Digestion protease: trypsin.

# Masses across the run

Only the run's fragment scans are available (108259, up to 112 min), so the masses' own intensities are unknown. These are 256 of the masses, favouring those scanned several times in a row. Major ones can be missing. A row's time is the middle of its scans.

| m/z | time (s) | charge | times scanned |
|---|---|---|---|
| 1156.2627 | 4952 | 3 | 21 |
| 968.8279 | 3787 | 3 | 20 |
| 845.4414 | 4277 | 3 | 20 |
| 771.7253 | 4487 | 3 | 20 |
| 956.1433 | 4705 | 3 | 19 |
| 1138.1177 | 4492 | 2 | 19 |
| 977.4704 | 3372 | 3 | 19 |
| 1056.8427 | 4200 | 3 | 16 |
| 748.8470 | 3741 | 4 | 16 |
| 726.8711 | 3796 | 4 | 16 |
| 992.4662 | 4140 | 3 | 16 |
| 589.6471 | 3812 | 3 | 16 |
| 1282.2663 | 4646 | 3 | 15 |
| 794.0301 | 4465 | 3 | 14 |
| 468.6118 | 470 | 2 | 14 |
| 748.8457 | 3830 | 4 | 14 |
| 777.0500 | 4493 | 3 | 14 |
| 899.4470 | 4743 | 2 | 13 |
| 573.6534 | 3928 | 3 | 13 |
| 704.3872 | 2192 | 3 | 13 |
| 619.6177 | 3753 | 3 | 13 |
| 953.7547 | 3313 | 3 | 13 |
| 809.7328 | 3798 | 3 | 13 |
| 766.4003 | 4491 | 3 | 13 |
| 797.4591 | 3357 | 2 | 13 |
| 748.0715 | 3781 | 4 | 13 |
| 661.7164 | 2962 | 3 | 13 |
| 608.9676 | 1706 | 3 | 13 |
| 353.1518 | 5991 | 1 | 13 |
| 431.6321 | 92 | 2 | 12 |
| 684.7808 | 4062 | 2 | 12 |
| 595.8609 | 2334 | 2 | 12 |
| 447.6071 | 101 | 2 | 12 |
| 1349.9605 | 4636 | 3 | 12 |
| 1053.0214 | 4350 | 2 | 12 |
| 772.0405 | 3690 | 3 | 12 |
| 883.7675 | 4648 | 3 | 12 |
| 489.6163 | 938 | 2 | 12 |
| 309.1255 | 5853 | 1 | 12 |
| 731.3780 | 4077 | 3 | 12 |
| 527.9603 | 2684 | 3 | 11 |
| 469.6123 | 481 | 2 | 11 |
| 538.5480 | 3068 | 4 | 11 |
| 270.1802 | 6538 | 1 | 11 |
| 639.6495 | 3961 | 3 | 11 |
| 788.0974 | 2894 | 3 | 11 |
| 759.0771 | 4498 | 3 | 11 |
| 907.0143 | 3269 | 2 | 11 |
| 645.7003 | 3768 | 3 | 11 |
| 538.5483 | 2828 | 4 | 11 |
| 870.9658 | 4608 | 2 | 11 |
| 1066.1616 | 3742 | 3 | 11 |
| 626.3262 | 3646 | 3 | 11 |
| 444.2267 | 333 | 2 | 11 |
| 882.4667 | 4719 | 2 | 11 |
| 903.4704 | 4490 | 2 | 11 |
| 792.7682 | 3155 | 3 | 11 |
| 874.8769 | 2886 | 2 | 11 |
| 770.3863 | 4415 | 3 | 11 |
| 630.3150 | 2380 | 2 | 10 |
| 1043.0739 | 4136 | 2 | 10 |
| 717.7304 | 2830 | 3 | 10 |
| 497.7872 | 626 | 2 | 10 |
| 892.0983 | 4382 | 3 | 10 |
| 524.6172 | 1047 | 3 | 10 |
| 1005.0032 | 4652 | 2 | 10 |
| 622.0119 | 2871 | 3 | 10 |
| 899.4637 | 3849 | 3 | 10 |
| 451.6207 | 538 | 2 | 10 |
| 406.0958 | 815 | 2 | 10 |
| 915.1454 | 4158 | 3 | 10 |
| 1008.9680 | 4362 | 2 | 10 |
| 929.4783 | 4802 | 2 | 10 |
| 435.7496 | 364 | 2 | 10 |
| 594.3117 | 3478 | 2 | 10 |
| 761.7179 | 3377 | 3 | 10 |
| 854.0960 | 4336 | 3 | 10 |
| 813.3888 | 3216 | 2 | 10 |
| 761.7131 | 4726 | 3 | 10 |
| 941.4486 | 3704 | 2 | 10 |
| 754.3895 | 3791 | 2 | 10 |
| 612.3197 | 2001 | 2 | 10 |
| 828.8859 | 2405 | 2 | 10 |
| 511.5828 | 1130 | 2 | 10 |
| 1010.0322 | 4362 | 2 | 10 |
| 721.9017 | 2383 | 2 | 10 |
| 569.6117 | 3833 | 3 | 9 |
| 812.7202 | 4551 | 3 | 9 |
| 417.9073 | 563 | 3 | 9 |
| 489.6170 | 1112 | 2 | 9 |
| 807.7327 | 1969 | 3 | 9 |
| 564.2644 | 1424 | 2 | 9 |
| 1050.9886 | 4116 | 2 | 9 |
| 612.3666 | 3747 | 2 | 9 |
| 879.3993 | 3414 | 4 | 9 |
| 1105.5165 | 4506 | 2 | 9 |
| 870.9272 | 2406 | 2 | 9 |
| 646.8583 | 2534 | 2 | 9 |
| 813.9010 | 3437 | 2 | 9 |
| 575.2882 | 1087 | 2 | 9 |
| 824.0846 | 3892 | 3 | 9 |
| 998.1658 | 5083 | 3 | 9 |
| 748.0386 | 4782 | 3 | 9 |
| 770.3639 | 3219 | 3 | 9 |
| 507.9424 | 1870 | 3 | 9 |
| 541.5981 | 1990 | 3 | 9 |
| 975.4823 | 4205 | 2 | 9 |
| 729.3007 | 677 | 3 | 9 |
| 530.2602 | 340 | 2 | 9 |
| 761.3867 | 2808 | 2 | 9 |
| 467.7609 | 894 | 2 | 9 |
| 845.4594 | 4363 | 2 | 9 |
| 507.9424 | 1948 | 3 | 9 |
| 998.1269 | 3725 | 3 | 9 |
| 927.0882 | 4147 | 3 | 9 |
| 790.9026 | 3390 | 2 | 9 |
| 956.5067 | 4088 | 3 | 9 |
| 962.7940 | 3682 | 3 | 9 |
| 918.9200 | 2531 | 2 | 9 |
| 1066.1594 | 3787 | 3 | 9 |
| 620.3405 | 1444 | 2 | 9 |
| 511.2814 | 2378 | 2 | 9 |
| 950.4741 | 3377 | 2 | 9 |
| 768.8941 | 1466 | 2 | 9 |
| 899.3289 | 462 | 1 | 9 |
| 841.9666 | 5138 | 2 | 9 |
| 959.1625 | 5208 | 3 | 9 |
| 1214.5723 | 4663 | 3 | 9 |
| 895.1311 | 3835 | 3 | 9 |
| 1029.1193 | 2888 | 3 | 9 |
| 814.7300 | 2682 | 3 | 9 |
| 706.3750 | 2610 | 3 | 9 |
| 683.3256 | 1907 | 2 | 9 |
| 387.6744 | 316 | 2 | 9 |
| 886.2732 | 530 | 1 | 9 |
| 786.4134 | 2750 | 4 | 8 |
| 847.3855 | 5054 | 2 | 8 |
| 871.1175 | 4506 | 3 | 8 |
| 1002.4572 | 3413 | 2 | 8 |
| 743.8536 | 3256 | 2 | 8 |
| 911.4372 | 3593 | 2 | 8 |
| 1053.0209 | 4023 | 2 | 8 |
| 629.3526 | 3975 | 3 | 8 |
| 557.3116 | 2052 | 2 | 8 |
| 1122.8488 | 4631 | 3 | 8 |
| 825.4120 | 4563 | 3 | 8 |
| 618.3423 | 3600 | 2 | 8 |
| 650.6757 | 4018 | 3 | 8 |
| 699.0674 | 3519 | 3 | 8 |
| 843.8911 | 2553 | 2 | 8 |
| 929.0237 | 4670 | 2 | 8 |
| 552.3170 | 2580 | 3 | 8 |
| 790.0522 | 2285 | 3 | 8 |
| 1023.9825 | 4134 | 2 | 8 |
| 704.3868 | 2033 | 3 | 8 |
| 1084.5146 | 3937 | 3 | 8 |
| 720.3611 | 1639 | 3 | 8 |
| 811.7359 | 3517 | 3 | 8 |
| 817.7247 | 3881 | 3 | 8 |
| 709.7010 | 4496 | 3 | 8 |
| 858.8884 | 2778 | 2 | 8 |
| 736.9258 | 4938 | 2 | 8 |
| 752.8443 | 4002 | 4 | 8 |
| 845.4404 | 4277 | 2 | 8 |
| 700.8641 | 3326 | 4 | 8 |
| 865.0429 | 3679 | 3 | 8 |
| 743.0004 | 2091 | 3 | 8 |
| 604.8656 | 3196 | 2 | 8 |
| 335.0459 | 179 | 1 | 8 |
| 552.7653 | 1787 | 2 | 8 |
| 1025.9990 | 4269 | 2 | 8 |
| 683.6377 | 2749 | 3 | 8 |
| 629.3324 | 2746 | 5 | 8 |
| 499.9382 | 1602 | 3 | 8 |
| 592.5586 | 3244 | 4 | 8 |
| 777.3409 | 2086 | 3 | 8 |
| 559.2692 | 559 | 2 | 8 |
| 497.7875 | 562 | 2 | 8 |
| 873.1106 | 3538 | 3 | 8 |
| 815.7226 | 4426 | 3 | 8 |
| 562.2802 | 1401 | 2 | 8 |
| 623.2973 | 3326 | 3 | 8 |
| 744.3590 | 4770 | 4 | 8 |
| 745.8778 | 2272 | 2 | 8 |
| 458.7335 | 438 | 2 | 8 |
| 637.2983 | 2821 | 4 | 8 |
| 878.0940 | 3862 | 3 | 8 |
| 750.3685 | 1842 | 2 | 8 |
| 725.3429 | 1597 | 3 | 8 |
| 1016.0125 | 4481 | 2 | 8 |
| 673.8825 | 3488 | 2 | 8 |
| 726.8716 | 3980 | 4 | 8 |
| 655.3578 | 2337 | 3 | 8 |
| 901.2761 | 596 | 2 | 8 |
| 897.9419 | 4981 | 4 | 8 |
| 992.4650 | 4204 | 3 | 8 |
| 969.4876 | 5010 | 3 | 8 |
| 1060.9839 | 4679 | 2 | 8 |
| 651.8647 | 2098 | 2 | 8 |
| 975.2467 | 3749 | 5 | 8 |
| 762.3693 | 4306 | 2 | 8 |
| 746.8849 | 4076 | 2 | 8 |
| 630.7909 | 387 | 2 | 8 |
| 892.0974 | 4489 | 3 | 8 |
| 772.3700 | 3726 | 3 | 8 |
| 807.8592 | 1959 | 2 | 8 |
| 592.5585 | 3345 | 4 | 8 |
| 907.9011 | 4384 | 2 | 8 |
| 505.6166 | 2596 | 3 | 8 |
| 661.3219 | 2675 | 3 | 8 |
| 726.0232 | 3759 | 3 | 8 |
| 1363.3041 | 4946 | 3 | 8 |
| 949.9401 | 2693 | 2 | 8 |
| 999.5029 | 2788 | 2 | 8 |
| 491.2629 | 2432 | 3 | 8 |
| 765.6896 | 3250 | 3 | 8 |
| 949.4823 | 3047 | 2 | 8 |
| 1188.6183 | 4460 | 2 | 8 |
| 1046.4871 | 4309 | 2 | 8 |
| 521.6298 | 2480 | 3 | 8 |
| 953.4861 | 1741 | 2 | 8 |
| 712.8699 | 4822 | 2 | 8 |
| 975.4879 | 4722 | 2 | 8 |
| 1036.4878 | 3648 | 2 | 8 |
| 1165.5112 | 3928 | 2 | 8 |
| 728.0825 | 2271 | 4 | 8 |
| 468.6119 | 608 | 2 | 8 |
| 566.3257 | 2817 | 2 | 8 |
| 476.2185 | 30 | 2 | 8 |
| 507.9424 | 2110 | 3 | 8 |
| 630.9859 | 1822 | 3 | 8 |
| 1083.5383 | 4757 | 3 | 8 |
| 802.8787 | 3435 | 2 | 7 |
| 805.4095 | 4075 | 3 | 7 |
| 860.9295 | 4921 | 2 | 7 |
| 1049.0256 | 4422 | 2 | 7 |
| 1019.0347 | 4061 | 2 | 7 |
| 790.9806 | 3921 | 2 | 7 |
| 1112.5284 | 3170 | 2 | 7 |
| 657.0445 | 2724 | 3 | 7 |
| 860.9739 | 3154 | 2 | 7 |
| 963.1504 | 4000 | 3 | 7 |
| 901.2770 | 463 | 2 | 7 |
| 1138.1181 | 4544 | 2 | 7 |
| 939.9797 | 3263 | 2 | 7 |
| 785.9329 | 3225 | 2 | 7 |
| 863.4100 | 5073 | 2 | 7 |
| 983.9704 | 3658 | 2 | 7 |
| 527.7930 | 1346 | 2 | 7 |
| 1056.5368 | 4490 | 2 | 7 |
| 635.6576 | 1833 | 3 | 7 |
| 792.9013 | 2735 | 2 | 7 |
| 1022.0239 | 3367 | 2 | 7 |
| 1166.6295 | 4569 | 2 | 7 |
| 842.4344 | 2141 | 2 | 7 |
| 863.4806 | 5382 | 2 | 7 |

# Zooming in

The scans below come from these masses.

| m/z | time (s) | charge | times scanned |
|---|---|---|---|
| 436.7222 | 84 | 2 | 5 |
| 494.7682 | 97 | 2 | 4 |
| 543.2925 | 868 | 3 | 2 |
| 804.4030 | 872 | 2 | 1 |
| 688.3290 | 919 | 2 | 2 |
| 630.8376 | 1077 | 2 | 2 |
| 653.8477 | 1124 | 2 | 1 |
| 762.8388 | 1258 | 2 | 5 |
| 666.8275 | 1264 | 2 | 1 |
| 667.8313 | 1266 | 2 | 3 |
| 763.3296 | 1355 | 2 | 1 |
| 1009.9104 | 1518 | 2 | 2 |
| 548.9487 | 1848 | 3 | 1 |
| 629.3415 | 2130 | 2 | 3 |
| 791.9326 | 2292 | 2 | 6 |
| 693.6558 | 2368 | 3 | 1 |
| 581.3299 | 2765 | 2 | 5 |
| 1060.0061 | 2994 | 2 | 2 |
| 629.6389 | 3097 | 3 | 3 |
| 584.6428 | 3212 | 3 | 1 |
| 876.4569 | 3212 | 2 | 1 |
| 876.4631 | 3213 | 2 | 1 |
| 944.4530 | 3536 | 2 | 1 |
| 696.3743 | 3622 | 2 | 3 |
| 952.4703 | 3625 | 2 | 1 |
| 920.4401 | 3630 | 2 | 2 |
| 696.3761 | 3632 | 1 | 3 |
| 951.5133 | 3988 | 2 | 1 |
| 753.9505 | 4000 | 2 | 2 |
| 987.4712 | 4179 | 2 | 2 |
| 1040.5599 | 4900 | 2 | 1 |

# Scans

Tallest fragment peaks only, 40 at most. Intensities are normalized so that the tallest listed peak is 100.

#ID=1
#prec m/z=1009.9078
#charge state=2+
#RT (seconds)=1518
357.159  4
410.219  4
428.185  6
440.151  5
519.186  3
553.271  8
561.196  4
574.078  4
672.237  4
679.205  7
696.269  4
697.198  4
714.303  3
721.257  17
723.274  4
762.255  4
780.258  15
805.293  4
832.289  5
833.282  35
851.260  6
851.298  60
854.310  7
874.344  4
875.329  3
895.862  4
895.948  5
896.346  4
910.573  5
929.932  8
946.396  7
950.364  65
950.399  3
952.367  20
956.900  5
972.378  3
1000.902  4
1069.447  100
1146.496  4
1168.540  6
Assignment: (cam)-ATC(cam)EC(cam)TAVPVC(cam)C(cam)GSAYR
Match confidence: about even, 40%
Other possibilities: none close
Peak annotations: y5 at 553.271 | y8 at 972.378 | y9 at 1069.447 | y10 at 1168.540 | b4 at 519.186 | b5 at 679.205 | b6 at 780.258 | b7 at 851.298 | b8 at 950.364 | b10 at 1146.496 | y6-NH3 at 696.269 | b6-H2O at 762.255 | b7-H2O at 833.282 | precursor-H2O++ at 1000.902 | internal-PVC(cam) at 357.159

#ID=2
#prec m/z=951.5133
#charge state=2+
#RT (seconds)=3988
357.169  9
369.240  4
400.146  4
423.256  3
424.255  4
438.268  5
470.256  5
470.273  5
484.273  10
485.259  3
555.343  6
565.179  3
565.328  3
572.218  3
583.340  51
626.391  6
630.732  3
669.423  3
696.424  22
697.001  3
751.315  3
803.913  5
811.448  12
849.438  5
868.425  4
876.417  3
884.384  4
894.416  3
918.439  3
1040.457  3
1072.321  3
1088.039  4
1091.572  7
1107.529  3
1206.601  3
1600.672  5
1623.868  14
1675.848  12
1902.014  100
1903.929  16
Assignment: LLAADVIDPADGQTVLYK
Match confidence: highly likely, 90%
Other possibilities: none close
Peak annotations: y3 at 423.256 | y10 at 1091.572 | y11 at 1206.601 | y16 at 1675.848 | b4 at 369.240 | b5 at 484.273 | b6 at 583.340 | b7 at 696.424 | b8 at 811.448 | b6-H2O at 565.328 | a6 at 555.343 | precursor at 1902.014

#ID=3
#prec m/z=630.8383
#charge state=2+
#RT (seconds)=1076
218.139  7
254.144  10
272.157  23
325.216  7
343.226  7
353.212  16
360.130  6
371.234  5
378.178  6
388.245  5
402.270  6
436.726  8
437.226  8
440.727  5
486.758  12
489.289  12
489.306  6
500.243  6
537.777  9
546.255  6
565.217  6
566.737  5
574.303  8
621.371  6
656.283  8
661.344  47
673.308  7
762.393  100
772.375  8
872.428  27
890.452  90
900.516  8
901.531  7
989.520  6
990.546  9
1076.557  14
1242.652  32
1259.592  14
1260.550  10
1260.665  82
Assignment: LASVQTGDSLAAK
Match confidence: almost certain, 99%
Other possibilities: none close
Peak annotations: y4 at 402.270 | y5 at 489.306 | y7 at 661.344 | y8 at 762.393 | y9 at 890.452 | y10 at 989.520 | y11 at 1076.557 | y12++ at 574.303 | b3 at 272.157 | b4 at 371.234 | b8 at 772.375 | y9-H2O at 872.428 | y9-H2O++ at 436.726 | y9-NH3++ at 437.226 | y10-NH3++ at 486.758 | b3-H2O at 254.144 | b4-H2O at 353.212 | precursor at 1260.665

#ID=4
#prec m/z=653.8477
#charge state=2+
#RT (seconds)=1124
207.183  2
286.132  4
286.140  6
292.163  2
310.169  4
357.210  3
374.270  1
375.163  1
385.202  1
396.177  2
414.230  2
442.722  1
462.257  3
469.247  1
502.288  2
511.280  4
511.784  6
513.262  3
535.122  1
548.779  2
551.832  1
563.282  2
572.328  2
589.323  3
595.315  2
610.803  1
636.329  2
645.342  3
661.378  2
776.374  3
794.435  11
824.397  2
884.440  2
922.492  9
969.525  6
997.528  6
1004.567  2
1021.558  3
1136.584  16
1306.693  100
Assignment: GIDVGAKNEIYK
Match confidence: almost certain, 99%
Other possibilities: none close
Peak annotations: y2 at 310.169 | y6 at 794.435 | y8 at 922.492 | y9 at 1021.558 | y9++ at 511.280 | y10 at 1136.584 | b3 at 286.140 | b4 at 385.202 | b6 at 513.262 | b9 at 884.440 | b9++ at 442.722 | b10 at 997.528 | y2-H2O at 292.163 | a4 at 357.210 | a10 at 969.525 | precursor-NH3++ at 645.342 | precursor at 1306.693

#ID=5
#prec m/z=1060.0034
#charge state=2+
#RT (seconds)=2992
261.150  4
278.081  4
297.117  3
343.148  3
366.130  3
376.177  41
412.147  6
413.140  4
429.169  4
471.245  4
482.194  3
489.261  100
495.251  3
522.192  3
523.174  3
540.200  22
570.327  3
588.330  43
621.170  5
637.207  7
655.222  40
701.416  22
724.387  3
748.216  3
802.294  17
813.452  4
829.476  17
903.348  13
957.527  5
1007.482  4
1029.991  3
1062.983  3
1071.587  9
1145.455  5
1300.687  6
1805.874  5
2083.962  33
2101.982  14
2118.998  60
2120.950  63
Assignment: QANDQDFTQNQQLVLDNK
Match confidence: almost certain, 99%
Other possibilities: none close
Peak annotations: y3 at 376.177 | y4 at 489.261 | y5 at 588.330 | y6 at 701.416 | y7 at 829.476 | y8 at 957.527 | y9 at 1071.587 | y11 at 1300.687 | y12++ at 724.387 | y15 at 1805.874 | b4 at 429.169 | y5-H2O at 570.327 | b3-NH3 at 297.117 | b4-NH3 at 412.147 | b5-NH3 at 540.200 | b6-NH3 at 655.222 | b7-NH3 at 802.294 | b8-NH3 at 903.348 | b10-NH3 at 1145.455 | precursor at 2118.998

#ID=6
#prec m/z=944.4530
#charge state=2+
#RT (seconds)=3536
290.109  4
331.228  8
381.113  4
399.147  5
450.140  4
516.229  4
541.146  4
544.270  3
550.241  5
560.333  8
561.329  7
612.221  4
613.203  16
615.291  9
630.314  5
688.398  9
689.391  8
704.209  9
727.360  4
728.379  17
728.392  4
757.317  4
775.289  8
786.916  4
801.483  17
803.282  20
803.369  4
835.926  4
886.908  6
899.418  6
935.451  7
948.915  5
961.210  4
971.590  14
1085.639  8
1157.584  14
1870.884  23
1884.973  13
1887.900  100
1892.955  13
Assignment: GC(cam)YC(cam)YVNGLLQTQLAK
Match confidence: almost certain, 99%
Other possibilities: none close
Peak annotations: y3 at 331.228 | y5 at 560.333 | y6 at 688.398 | y7 at 801.483 | y9 at 971.590 | y10 at 1085.639 | y14++ at 835.926 | b4 at 541.146 | b5 at 704.209 | b6 at 803.282 | a6 at 775.289 | precursor-H2O++ at 935.451 | precursor at 1887.900

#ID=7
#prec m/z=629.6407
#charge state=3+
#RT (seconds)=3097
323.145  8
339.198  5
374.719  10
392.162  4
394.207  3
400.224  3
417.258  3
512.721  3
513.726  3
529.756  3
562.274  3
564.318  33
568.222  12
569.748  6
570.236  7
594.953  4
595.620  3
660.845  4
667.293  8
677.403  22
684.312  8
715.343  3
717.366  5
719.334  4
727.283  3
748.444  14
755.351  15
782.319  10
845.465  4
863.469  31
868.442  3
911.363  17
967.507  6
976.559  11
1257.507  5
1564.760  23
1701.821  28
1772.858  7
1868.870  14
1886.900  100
Assignment: NAHMNVDELDALFNKR
Match confidence: almost certain, 99%
Other possibilities: none close
Peak annotations: y3 at 417.258 | y4 at 564.318 | y5 at 677.403 | y6 at 748.444 | y6++ at 374.719 | y7 at 863.469 | y8 at 976.559 | y12++ at 717.366 | y13 at 1564.760 | y14 at 1701.821 | y15 at 1772.858 | b3 at 323.145 | b5 at 568.222 | b6 at 667.293 | b7 at 782.319 | b8 at 911.363 | b9++ at 512.721 | b10++ at 570.236 | y3-NH3 at 400.224 | y7-H2O at 845.465 | precursor at 1886.900

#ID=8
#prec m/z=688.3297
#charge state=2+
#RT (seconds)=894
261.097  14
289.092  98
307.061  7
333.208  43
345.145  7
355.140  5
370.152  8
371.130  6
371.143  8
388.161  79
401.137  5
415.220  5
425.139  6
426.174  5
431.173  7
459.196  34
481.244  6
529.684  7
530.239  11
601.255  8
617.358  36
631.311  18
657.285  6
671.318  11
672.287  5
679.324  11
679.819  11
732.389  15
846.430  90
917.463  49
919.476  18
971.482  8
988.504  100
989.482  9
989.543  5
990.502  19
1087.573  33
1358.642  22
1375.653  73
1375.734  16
Assignment: (carb)-NMVAANDGNISVK
Match confidence: more likely than not, 70%
Other possibilities: none close
Peak annotations: y3 at 333.208 | y6 at 617.358 | y7 at 732.389 | y8 at 846.430 | y9 at 917.463 | y10 at 988.504 | y11 at 1087.573 | b2 at 289.092 | b3 at 388.161 | b4 at 459.196 | b5 at 530.239 | y10-NH3 at 971.482 | b3-H2O at 370.152 | b3-NH3 at 371.143 | a2 at 261.097 | precursor-H2O++ at 679.324 | precursor-NH3++ at 679.819 | precursor at 1375.653 | internal-NDGN at 401.137

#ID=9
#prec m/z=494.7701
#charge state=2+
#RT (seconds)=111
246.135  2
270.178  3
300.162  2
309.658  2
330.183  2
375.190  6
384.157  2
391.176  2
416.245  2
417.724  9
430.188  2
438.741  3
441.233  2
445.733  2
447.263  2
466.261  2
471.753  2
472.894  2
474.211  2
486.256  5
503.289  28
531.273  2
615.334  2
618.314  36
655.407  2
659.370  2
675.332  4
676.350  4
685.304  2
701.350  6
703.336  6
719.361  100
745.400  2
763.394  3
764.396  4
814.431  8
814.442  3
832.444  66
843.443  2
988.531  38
Assignment: GVITDKEAR
Match confidence: almost certain, 99%
Other possibilities: none close
Peak annotations: y4 at 503.289 | y5 at 618.314 | y5++ at 309.658 | y6 at 719.361 | y7 at 832.444 | y8++ at 466.261 | b3 at 270.178 | b5 at 486.256 | y6-H2O at 701.350 | y7-H2O at 814.442 | precursor at 988.531 | internal-TDKE at 474.211

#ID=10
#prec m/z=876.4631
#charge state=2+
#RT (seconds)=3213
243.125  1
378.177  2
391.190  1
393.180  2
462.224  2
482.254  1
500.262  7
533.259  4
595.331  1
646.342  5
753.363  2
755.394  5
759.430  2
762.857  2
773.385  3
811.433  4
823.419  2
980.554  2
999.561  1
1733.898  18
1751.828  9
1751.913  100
Assignment: ELKEIC(cam)LLDQTYVK
Match confidence: highly likely, 90%
Other possibilities: none close
Peak annotations: y6 at 753.363 | y12++ at 755.394 | b4 at 500.262 | b6 at 773.385 | b8 at 999.561 | b4-H2O at 482.254 | b5-H2O at 595.331 | precursor at 1751.913

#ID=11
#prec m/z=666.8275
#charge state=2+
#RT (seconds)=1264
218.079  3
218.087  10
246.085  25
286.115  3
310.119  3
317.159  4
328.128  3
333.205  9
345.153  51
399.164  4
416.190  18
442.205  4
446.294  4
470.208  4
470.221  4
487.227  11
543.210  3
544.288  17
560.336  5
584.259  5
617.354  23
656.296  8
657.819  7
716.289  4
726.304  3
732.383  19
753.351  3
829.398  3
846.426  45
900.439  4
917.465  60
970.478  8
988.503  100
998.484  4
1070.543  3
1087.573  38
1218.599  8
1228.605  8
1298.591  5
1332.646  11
Assignment: NMVAANDGNISVK
Match confidence: almost certain, 99%
Other possibilities: none close
Peak annotations: y3 at 333.205 | y4 at 446.294 | y5 at 560.336 | y6 at 617.354 | y7 at 732.383 | y8 at 846.426 | y9 at 917.465 | y10 at 988.503 | y11 at 1087.573 | y11++ at 544.288 | y12 at 1218.599 | b2 at 246.085 | b3 at 345.153 | b4 at 416.190 | b5 at 487.227 | b7 at 716.289 | y8-NH3 at 829.398 | y9-NH3 at 900.439 | y10-H2O at 970.478 | y11-NH3 at 1070.543 | b3-NH3 at 328.128 | b4-NH3 at 399.164 | b5-NH3 at 470.208 | b6-NH3 at 584.259 | a3 at 317.159 | precursor-H2O++ at 657.819 | precursor at 1332.646

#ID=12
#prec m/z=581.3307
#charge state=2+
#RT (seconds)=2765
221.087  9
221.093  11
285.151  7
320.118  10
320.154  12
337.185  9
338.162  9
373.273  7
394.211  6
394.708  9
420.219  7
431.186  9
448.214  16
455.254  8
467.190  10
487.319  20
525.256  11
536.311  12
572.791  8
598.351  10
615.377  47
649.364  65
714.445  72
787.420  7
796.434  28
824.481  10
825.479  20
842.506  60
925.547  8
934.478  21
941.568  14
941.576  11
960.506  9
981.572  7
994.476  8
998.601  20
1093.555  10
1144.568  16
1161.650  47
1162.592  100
Assignment: YGVQVQNLLK
Match confidence: almost certain, 99%
Other possibilities: none close
Peak annotations: y3 at 373.273 | y4 at 487.319 | y5 at 615.377 | y6 at 714.445 | y7 at 842.506 | y8 at 941.576 | y9 at 998.601 | b2 at 221.093 | b3 at 320.154 | b4 at 448.214 | y5-NH3 at 598.351 | y7-NH3 at 825.479 | y9-NH3 at 981.572 | b4-NH3 at 431.186 | a4 at 420.219 | precursor at 1161.650 | internal-GVQ at 285.151

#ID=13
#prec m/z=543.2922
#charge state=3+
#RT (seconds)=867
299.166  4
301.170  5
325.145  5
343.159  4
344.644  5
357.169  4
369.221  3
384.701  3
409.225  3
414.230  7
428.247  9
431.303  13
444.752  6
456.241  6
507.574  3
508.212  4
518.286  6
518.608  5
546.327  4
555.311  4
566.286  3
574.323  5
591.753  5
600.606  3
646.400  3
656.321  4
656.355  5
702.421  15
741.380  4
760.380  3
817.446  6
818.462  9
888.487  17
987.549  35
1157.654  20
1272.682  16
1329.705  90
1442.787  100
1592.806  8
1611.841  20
Assignment: GQLGDAVVADGVDKRK
Match confidence: almost certain, 99%
Other possibilities: none close
Peak annotations: y3 at 431.303 | y4 at 546.327 | y6 at 702.421 | y7 at 817.446 | y7++ at 409.225 | y8 at 888.487 | y8++ at 444.752 | y9 at 987.549 | y11 at 1157.654 | y12 at 1272.682 | y13 at 1329.705 | y14 at 1442.787 | b3 at 299.166 | b15++ at 741.380 | y13-H2O++ at 656.355 | internal-GDAV at 343.159

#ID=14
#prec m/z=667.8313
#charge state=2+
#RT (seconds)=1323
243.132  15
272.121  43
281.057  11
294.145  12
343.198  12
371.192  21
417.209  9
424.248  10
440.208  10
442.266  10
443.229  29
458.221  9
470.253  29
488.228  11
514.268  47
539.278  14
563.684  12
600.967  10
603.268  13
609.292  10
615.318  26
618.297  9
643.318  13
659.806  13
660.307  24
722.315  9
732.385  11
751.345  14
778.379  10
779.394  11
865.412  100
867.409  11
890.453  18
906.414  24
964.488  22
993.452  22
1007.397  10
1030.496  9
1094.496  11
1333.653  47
Assignment: VGDVVSYTAPNGR
Match confidence: almost certain, 99%
Other possibilities: none close
Peak annotations: y4 at 443.229 | y5 at 514.268 | y6 at 615.318 | y7 at 778.379 | y8 at 865.412 | y9 at 964.488 | y12++ at 618.297 | b3 at 272.121 | b4 at 371.192 | b5 at 470.253 | y12-H2O++ at 609.292 | b6-H2O at 539.278 | a5 at 442.266

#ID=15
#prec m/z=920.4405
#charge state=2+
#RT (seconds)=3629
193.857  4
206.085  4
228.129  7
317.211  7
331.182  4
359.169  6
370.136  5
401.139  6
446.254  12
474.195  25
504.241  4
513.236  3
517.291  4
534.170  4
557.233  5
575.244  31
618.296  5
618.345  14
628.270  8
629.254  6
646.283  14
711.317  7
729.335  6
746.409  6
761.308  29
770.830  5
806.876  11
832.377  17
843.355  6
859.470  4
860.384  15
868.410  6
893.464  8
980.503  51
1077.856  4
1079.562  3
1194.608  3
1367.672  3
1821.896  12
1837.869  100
Assignment: NIMDTADVSFQTAELGK
Match confidence: almost certain, 99%
Other possibilities: none close
Peak annotations: y3 at 317.211 | y4 at 446.254 | y5 at 517.291 | y6 at 618.345 | y7 at 746.409 | y8 at 893.464 | y9 at 980.503 | y10 at 1079.562 | y11 at 1194.608 | y15++ at 806.876 | b2 at 228.129 | b3 at 359.169 | b4 at 474.195 | b5 at 575.244 | b6 at 646.283 | b7 at 761.308 | b8 at 860.384 | b5-H2O at 557.233 | b6-H2O at 628.270 | b6-NH3 at 629.254 | b8-NH3 at 843.355 | a3 at 331.182 | a8 at 832.377

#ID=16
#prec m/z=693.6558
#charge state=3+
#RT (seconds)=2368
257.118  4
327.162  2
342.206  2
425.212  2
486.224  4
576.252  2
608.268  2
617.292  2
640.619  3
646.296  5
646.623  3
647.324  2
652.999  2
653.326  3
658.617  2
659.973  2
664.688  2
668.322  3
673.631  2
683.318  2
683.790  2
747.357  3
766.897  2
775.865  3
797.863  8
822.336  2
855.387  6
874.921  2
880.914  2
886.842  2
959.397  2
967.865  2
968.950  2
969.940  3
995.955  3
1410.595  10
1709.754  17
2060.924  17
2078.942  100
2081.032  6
Assignment: AANLDAIHDTVHEMARDEA
Match confidence: about even, 60%
Other possibilities: none close
Peak annotations: y12 at 1410.595 | y14++ at 797.863 | y15 at 1709.754 | y15++ at 855.387 | y17++ at 968.950 | y17+++ at 646.296 | y18-NH3++ at 995.955 | precursor at 2078.942

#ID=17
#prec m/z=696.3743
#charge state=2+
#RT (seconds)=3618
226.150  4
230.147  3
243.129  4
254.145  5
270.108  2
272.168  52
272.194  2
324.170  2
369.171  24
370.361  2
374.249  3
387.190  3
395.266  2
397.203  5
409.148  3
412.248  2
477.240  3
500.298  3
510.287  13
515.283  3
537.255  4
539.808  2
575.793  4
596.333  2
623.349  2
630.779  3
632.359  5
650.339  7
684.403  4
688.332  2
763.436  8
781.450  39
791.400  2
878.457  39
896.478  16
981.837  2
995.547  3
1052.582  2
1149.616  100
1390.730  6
Assignment: ELPGVDPAILDPR
Match confidence: almost certain, 99%
Other possibilities: none close
Peak annotations: y2 at 272.168 | y3 at 387.190 | y6 at 684.403 | y7 at 781.450 | y8 at 896.478 | y9 at 995.547 | y10 at 1052.582 | y11 at 1149.616 | b2 at 243.129 | b4 at 397.203 | y5-NH3 at 596.333 | y7-H2O at 763.436 | y8-H2O at 878.457 | y12-NH3++ at 623.349 | internal-PGVD at 369.171 | internal-PAIL at 395.266 | internal-PAILD at 510.287

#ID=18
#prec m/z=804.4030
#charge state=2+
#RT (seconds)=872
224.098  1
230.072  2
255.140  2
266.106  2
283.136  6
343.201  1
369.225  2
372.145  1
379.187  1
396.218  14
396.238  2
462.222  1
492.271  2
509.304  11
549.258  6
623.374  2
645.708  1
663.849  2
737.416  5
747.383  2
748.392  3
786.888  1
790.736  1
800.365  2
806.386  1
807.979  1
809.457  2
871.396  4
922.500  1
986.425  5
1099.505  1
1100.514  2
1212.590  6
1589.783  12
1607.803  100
Assignment: NPAIIIDANHSNSNK
Match confidence: almost certain, 99%
Other possibilities: none close
Peak annotations: y4 at 462.222 | y5 at 549.258 | y7 at 800.365 | y8 at 871.396 | y9 at 986.425 | y10 at 1099.505 | y11 at 1212.590 | y14++ at 747.383 | b3 at 283.136 | b4 at 396.218 | b5 at 509.304 | b7 at 737.416 | b9 at 922.500 | b5-NH3 at 492.271 | a3 at 255.140 | precursor at 1607.803 | internal-PAIIID at 623.374

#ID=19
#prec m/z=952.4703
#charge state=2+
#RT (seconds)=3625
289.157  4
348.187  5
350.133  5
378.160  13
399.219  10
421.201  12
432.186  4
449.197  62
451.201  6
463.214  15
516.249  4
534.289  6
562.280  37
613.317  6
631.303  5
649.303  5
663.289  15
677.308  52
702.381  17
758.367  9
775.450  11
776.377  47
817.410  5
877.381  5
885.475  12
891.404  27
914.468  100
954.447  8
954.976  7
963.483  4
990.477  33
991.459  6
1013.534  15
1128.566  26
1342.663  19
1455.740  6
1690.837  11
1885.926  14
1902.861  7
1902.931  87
Assignment: VDYAIDVDVPDSNIVNR
Match confidence: almost certain, 99%
Other possibilities: none close
Peak annotations: y2 at 289.157 | y6 at 702.381 | y7 at 817.410 | y8 at 914.468 | y9 at 1013.534 | y10 at 1128.566 | y12 at 1342.663 | y13 at 1455.740 | b3 at 378.160 | b4 at 449.197 | b5 at 562.280 | b6 at 677.308 | b7 at 776.377 | b8 at 891.404 | b9 at 990.477 | b7-H2O at 758.367 | a5 at 534.289 | internal-YAI at 348.187 | internal-DYA at 350.133 | internal-AIDV at 399.219 | internal-DYAI at 463.214

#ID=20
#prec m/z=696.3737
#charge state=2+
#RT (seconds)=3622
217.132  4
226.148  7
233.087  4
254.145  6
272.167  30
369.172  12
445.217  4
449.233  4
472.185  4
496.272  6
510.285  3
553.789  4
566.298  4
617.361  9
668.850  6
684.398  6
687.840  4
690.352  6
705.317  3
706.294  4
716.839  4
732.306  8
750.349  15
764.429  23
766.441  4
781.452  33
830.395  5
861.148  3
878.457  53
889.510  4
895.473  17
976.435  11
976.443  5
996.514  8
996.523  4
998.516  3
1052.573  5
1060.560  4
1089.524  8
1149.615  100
Same precursor as scan 17 and at about the same time. Recurring here: scan 17's y2, y6, y7, y10 and y11.
Assignment: ELPGVDPAILDPR
Match confidence: almost certain, 99%
Other possibilities: none close
Peak annotations: y2 at 272.167 | y6 at 684.398 | y7 at 781.452 | y10 at 1052.573 | y11 at 1149.615 | b5 at 496.272 | y7-NH3 at 764.429 | y8-H2O at 878.457 | y11-H2O++ at 566.298 | internal-PGV at 254.145 | internal-PGVD at 369.172 | internal-PAILD at 510.285

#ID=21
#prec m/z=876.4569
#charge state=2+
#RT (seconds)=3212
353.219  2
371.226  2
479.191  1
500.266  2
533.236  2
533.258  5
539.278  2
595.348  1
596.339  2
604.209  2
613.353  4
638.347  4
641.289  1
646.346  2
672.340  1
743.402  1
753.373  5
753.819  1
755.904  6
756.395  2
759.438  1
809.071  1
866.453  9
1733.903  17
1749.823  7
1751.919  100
Assignment: ELKEIC(cam)LLDQTYVK
Match confidence: almost certain, 99%
Other possibilities: none close
Peak annotations: y5 at 638.347 | y6 at 753.373 | y7 at 866.453 | b3 at 371.226 | b4 at 500.266 | b5 at 613.353 | b11++ at 672.340 | b3-H2O at 353.219 | b5-H2O at 595.348 | precursor at 1751.919

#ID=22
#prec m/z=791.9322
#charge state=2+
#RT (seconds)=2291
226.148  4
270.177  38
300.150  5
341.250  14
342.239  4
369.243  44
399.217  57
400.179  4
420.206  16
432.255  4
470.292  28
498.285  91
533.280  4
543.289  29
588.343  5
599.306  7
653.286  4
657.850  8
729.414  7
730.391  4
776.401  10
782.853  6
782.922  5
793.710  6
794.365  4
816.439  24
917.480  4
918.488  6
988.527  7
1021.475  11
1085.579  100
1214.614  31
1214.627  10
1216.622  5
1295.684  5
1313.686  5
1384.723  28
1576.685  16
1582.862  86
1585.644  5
Assignment: VVAVEPATSPVLSEGK
Match confidence: almost certain, 99%
Other possibilities: none close
Peak annotations: y4 at 420.206 | y5 at 533.280 | y7 at 729.414 | y8 at 816.439 | y9 at 917.480 | y10 at 988.527 | y11 at 1085.579 | y11++ at 543.289 | y12 at 1214.627 | y13 at 1313.686 | y14 at 1384.723 | b3 at 270.177 | b4 at 369.243 | b5 at 498.285 | y12-NH3++ at 599.306 | y13-H2O at 1295.684 | a4 at 341.250 | a5 at 470.292 | precursor-H2O++ at 782.922 | precursor at 1582.862

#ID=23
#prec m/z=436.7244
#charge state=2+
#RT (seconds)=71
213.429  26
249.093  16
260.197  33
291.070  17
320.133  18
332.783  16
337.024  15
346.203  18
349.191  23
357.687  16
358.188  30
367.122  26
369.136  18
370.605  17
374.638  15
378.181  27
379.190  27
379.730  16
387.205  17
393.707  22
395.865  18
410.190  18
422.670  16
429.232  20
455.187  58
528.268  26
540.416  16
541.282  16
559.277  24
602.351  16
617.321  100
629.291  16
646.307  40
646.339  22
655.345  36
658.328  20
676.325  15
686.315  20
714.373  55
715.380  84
Assignment: no reliable match

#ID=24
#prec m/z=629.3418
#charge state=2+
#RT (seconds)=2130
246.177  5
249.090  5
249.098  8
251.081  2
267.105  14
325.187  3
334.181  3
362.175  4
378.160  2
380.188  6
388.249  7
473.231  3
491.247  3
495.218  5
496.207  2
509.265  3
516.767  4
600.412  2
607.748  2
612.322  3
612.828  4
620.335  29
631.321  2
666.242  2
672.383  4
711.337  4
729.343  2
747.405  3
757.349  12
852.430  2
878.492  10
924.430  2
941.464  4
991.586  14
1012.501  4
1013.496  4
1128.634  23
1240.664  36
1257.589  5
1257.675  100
Assignment: no confident match

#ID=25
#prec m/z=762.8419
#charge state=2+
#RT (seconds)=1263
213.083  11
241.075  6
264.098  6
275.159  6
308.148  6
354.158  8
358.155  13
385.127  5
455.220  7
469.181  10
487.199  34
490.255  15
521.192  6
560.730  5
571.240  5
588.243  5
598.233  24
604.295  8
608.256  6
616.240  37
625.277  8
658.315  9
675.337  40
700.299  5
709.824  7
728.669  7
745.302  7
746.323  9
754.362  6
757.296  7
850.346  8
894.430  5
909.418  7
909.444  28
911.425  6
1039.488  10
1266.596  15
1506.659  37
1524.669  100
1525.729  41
Assignment: EELDEFSANSQQK
Match confidence: almost certain, 99%
Other possibilities: none close
Peak annotations: y4 at 490.255 | y5 at 604.295 | y6 at 675.337 | y8 at 909.444 | y8++ at 455.220 | y11 at 1266.596 | b4 at 487.199 | b5 at 616.240 | b7 at 850.346 | y6-NH3 at 658.315 | y11-NH3++ at 625.277 | b2-H2O at 241.075 | b3-H2O at 354.158 | b4-H2O at 469.181 | b5-H2O at 598.233 | b6-H2O at 745.302 | a5 at 588.243 | precursor at 1524.669 | internal-ELD at 358.155

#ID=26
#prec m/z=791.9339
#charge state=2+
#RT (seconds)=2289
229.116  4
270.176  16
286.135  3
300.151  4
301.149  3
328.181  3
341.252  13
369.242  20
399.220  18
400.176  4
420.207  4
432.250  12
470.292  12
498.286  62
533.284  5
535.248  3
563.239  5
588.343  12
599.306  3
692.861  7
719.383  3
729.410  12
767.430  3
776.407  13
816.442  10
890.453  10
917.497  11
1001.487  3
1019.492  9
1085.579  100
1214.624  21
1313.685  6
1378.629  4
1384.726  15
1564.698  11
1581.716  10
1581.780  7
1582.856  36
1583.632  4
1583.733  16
Same precursor as scan 22 and at about the same time. Shared peaks include scan 22's y5, y7, y8, y9, y11, y12, y13 and y14.
Assignment: VVAVEPATSPVLSEGK
Match confidence: almost certain, 99%
Other possibilities: none close
Peak annotations: y4 at 420.207 | y5 at 533.284 | y7 at 729.410 | y8 at 816.442 | y9 at 917.497 | y11 at 1085.579 | y12 at 1214.624 | y13 at 1313.685 | y14 at 1384.726 | y14++ at 692.861 | b3 at 270.176 | b4 at 369.242 | b5 at 498.286 | b8 at 767.430 | y12-NH3++ at 599.306 | a4 at 341.252 | a5 at 470.292 | precursor at 1582.856 | internal-VE at 229.116 | internal-VAVE at 399.220

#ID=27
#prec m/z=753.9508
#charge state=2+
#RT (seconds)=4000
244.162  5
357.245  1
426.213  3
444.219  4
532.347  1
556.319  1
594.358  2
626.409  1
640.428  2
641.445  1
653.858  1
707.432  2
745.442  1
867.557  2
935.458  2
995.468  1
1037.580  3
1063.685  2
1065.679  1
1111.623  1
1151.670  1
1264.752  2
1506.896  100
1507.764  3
Assignment: (pyro)-QFGKPVQVGIIIPK
Match confidence: highly likely, 90%
Other possibilities: none close
Peak annotations: y2 at 244.162 | y3 at 357.245 | y6 at 640.428 | y8 at 867.557 | y10 at 1063.685 | y10++ at 532.347 | b4 at 444.219 | b10 at 1037.580 | b4-H2O at 426.213 | precursor-NH3++ at 745.442 | precursor at 1506.896

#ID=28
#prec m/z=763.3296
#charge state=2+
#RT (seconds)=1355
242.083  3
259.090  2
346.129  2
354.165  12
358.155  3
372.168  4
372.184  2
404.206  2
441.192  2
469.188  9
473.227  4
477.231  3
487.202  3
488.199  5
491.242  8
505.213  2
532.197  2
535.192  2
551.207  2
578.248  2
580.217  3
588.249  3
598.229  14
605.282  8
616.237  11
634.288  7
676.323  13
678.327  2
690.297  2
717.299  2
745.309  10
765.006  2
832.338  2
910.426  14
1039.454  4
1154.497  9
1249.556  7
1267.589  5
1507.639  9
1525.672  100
Relative to scan 25, this peptide measures about 0.98 Da heavier. Recurring here: scan 25's b4 and b5. Moved by the same mass: that scan's y4 to 491.242, y5 to 605.282, y6 to 676.323, y8 to 910.426, y11 to 1267.589.
Assignment: EELDEFSANSQQ(deam)K
Match confidence: about even, 55%
Other possibilities: EELDEFSANSQ(deam)QK, about even, 45%
Localization is not certain.
Peak annotations (top candidate): y3 at 404.206 | y4 at 491.242 | y5 at 605.282 | y6 at 676.323 | y8 at 910.426 | y9 at 1039.454 | y10 at 1154.497 | y11 at 1267.589 | y11++ at 634.288 | b2 at 259.090 | b3 at 372.184 | b4 at 487.202 | b5 at 616.237 | y4-H2O at 473.227 | y5-NH3 at 588.249 | y11-H2O at 1249.556 | y12-NH3++ at 690.297 | b3-H2O at 354.165 | b4-H2O at 469.188 | b5-H2O at 598.229 | b6-H2O at 745.309 | b7-H2O at 832.338

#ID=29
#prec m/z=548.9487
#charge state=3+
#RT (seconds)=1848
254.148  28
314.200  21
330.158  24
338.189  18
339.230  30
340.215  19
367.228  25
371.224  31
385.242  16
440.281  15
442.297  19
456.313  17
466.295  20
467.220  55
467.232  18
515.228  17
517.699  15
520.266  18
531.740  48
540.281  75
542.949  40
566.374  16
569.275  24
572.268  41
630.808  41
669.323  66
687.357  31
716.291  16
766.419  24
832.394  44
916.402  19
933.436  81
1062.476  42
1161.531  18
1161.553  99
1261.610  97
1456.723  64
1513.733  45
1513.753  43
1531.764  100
Assignment: LGTLVVETYENHAAK
Match confidence: almost certain, 99%
Other possibilities: none close
Peak annotations: y5 at 540.281 | y6 at 669.323 | y7 at 832.394 | y8 at 933.436 | y8++ at 467.220 | y9 at 1062.476 | y9++ at 531.740 | y10 at 1161.553 | y11++ at 630.808 | y12++ at 687.357 | y14 at 1531.764 | b4 at 385.242 | y8-NH3 at 916.402 | y10-H2O++ at 572.268 | y13-H2O at 1456.723 | y14-H2O at 1513.753 | b3-H2O at 254.148 | b4-H2O at 367.228 | b5-H2O at 466.295 | precursor-H2O+++ at 542.949 | internal-GTLV at 371.224

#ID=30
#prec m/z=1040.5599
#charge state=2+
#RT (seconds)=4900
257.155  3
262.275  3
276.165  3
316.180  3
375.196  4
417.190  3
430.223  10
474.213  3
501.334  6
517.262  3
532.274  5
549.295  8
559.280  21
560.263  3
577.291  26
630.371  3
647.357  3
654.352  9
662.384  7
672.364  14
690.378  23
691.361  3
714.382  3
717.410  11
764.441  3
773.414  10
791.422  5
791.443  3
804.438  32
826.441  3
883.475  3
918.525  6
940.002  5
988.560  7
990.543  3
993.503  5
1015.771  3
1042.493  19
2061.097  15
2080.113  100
Assignment: TTLNFITSDVAISSELIQK
Match confidence: almost certain, 99%
Other possibilities: none close
Peak annotations: y4 at 501.334 | y5 at 630.371 | y6 at 717.410 | y7 at 804.438 | y9 at 988.560 | b3 at 316.180 | b4 at 430.223 | b5 at 577.291 | b6 at 690.378 | b7 at 791.422 | b5-H2O at 559.280 | b5-NH3 at 560.263 | b6-H2O at 672.364 | b7-H2O at 773.414 | a5 at 549.295 | a6 at 662.384 | internal-LNF at 375.196

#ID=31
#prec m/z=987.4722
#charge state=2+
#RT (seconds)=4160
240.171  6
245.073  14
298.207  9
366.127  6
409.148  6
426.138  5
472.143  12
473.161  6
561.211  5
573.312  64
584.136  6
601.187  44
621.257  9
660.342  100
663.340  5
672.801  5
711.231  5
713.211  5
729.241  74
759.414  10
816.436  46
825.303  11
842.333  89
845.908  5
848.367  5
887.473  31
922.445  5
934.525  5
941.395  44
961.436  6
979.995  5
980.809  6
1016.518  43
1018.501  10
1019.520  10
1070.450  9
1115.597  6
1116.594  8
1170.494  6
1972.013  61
Assignment: QMNDEQLVEAGVSPGMIR
Match confidence: highly likely, 90%
Other possibilities: none close
Peak annotations: y5 at 573.312 | y6 at 660.342 | y7 at 759.414 | y8 at 816.436 | y9 at 887.473 | y10 at 1016.518 | y11 at 1115.597 | b4-NH3 at 472.143 | b5-NH3 at 601.187 | b6-NH3 at 729.241 | b7-NH3 at 842.333 | b8-NH3 at 941.395 | b9-NH3 at 1070.450 | internal-DE at 245.073

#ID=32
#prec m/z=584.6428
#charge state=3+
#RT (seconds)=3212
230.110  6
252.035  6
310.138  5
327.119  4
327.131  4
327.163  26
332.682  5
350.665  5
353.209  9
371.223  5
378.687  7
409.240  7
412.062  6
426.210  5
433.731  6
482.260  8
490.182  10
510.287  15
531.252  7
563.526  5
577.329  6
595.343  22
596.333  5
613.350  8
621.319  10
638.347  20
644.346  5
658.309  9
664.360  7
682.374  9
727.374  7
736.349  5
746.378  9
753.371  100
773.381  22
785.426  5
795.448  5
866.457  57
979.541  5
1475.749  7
The same neutral mass as scan 21, in a different charge state and at about the same time. Shared peaks include scan 21's b3, b5, y5, y6 and y7.
Assignment: ELKEIC(cam)LLDQTYVK
Match confidence: almost certain, 99%
Other possibilities: none close
Peak annotations: y3 at 409.240 | y4 at 510.287 | y5 at 638.347 | y6 at 753.371 | y7 at 866.457 | y7++ at 433.731 | y8 at 979.541 | b3 at 371.223 | b5 at 613.350 | b6 at 773.381 | y5-NH3 at 621.319 | y6-NH3 at 736.349 | b4-H2O at 482.260 | b5-H2O at 595.343 | internal-QT at 230.110 | internal-KEIC(cam) at 531.252

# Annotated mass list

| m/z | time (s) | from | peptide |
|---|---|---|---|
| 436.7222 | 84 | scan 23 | unassigned |
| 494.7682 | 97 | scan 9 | GVITDKEAR |
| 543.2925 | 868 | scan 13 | GQLGDAVVADGVDKRK |
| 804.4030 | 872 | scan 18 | NPAIIIDANHSNSNK |
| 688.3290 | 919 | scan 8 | (carb)-NMVAANDGNISVK (uncertain) |
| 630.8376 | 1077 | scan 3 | LASVQTGDSLAAK |
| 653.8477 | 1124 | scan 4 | GIDVGAKNEIYK |
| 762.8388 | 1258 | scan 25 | EELDEFSANSQQK |
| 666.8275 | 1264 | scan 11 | NMVAANDGNISVK |
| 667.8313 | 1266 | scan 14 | VGDVVSYTAPNGR |
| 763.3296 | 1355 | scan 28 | EELDEFSANSQQ(deam)K (site uncertain) |
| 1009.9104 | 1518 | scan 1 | (cam)-ATC(cam)EC(cam)TAVPVC(cam)C(cam)GSAYR (only a guess) |
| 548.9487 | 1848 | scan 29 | LGTLVVETYENHAAK |
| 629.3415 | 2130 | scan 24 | unassigned |
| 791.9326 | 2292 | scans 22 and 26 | VVAVEPATSPVLSEGK |
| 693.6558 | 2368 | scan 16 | AANLDAIHDTVHEMARDEA (uncertain) |
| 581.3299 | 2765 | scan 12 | YGVQVQNLLK |
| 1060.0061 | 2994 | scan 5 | QANDQDFTQNQQLVLDNK |
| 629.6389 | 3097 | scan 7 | NAHMNVDELDALFNKR |
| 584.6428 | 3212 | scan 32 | ELKEIC(cam)LLDQTYVK |
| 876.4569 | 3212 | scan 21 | ELKEIC(cam)LLDQTYVK |
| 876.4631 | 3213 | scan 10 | ELKEIC(cam)LLDQTYVK |
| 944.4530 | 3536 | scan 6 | GC(cam)YC(cam)YVNGLLQTQLAK |
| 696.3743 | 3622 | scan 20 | ELPGVDPAILDPR |
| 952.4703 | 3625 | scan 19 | VDYAIDVDVPDSNIVNR |
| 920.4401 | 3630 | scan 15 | NIMDTADVSFQTAELGK |
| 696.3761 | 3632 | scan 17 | ELPGVDPAILDPR |
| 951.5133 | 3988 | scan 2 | LLAADVIDPADGQTVLYK |
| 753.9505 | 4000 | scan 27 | (pyro)-QFGKPVQVGIIIPK |
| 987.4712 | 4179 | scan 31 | QMNDEQLVEAGVSPGMIR |
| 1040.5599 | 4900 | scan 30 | TTLNFITSDVAISSELIQK |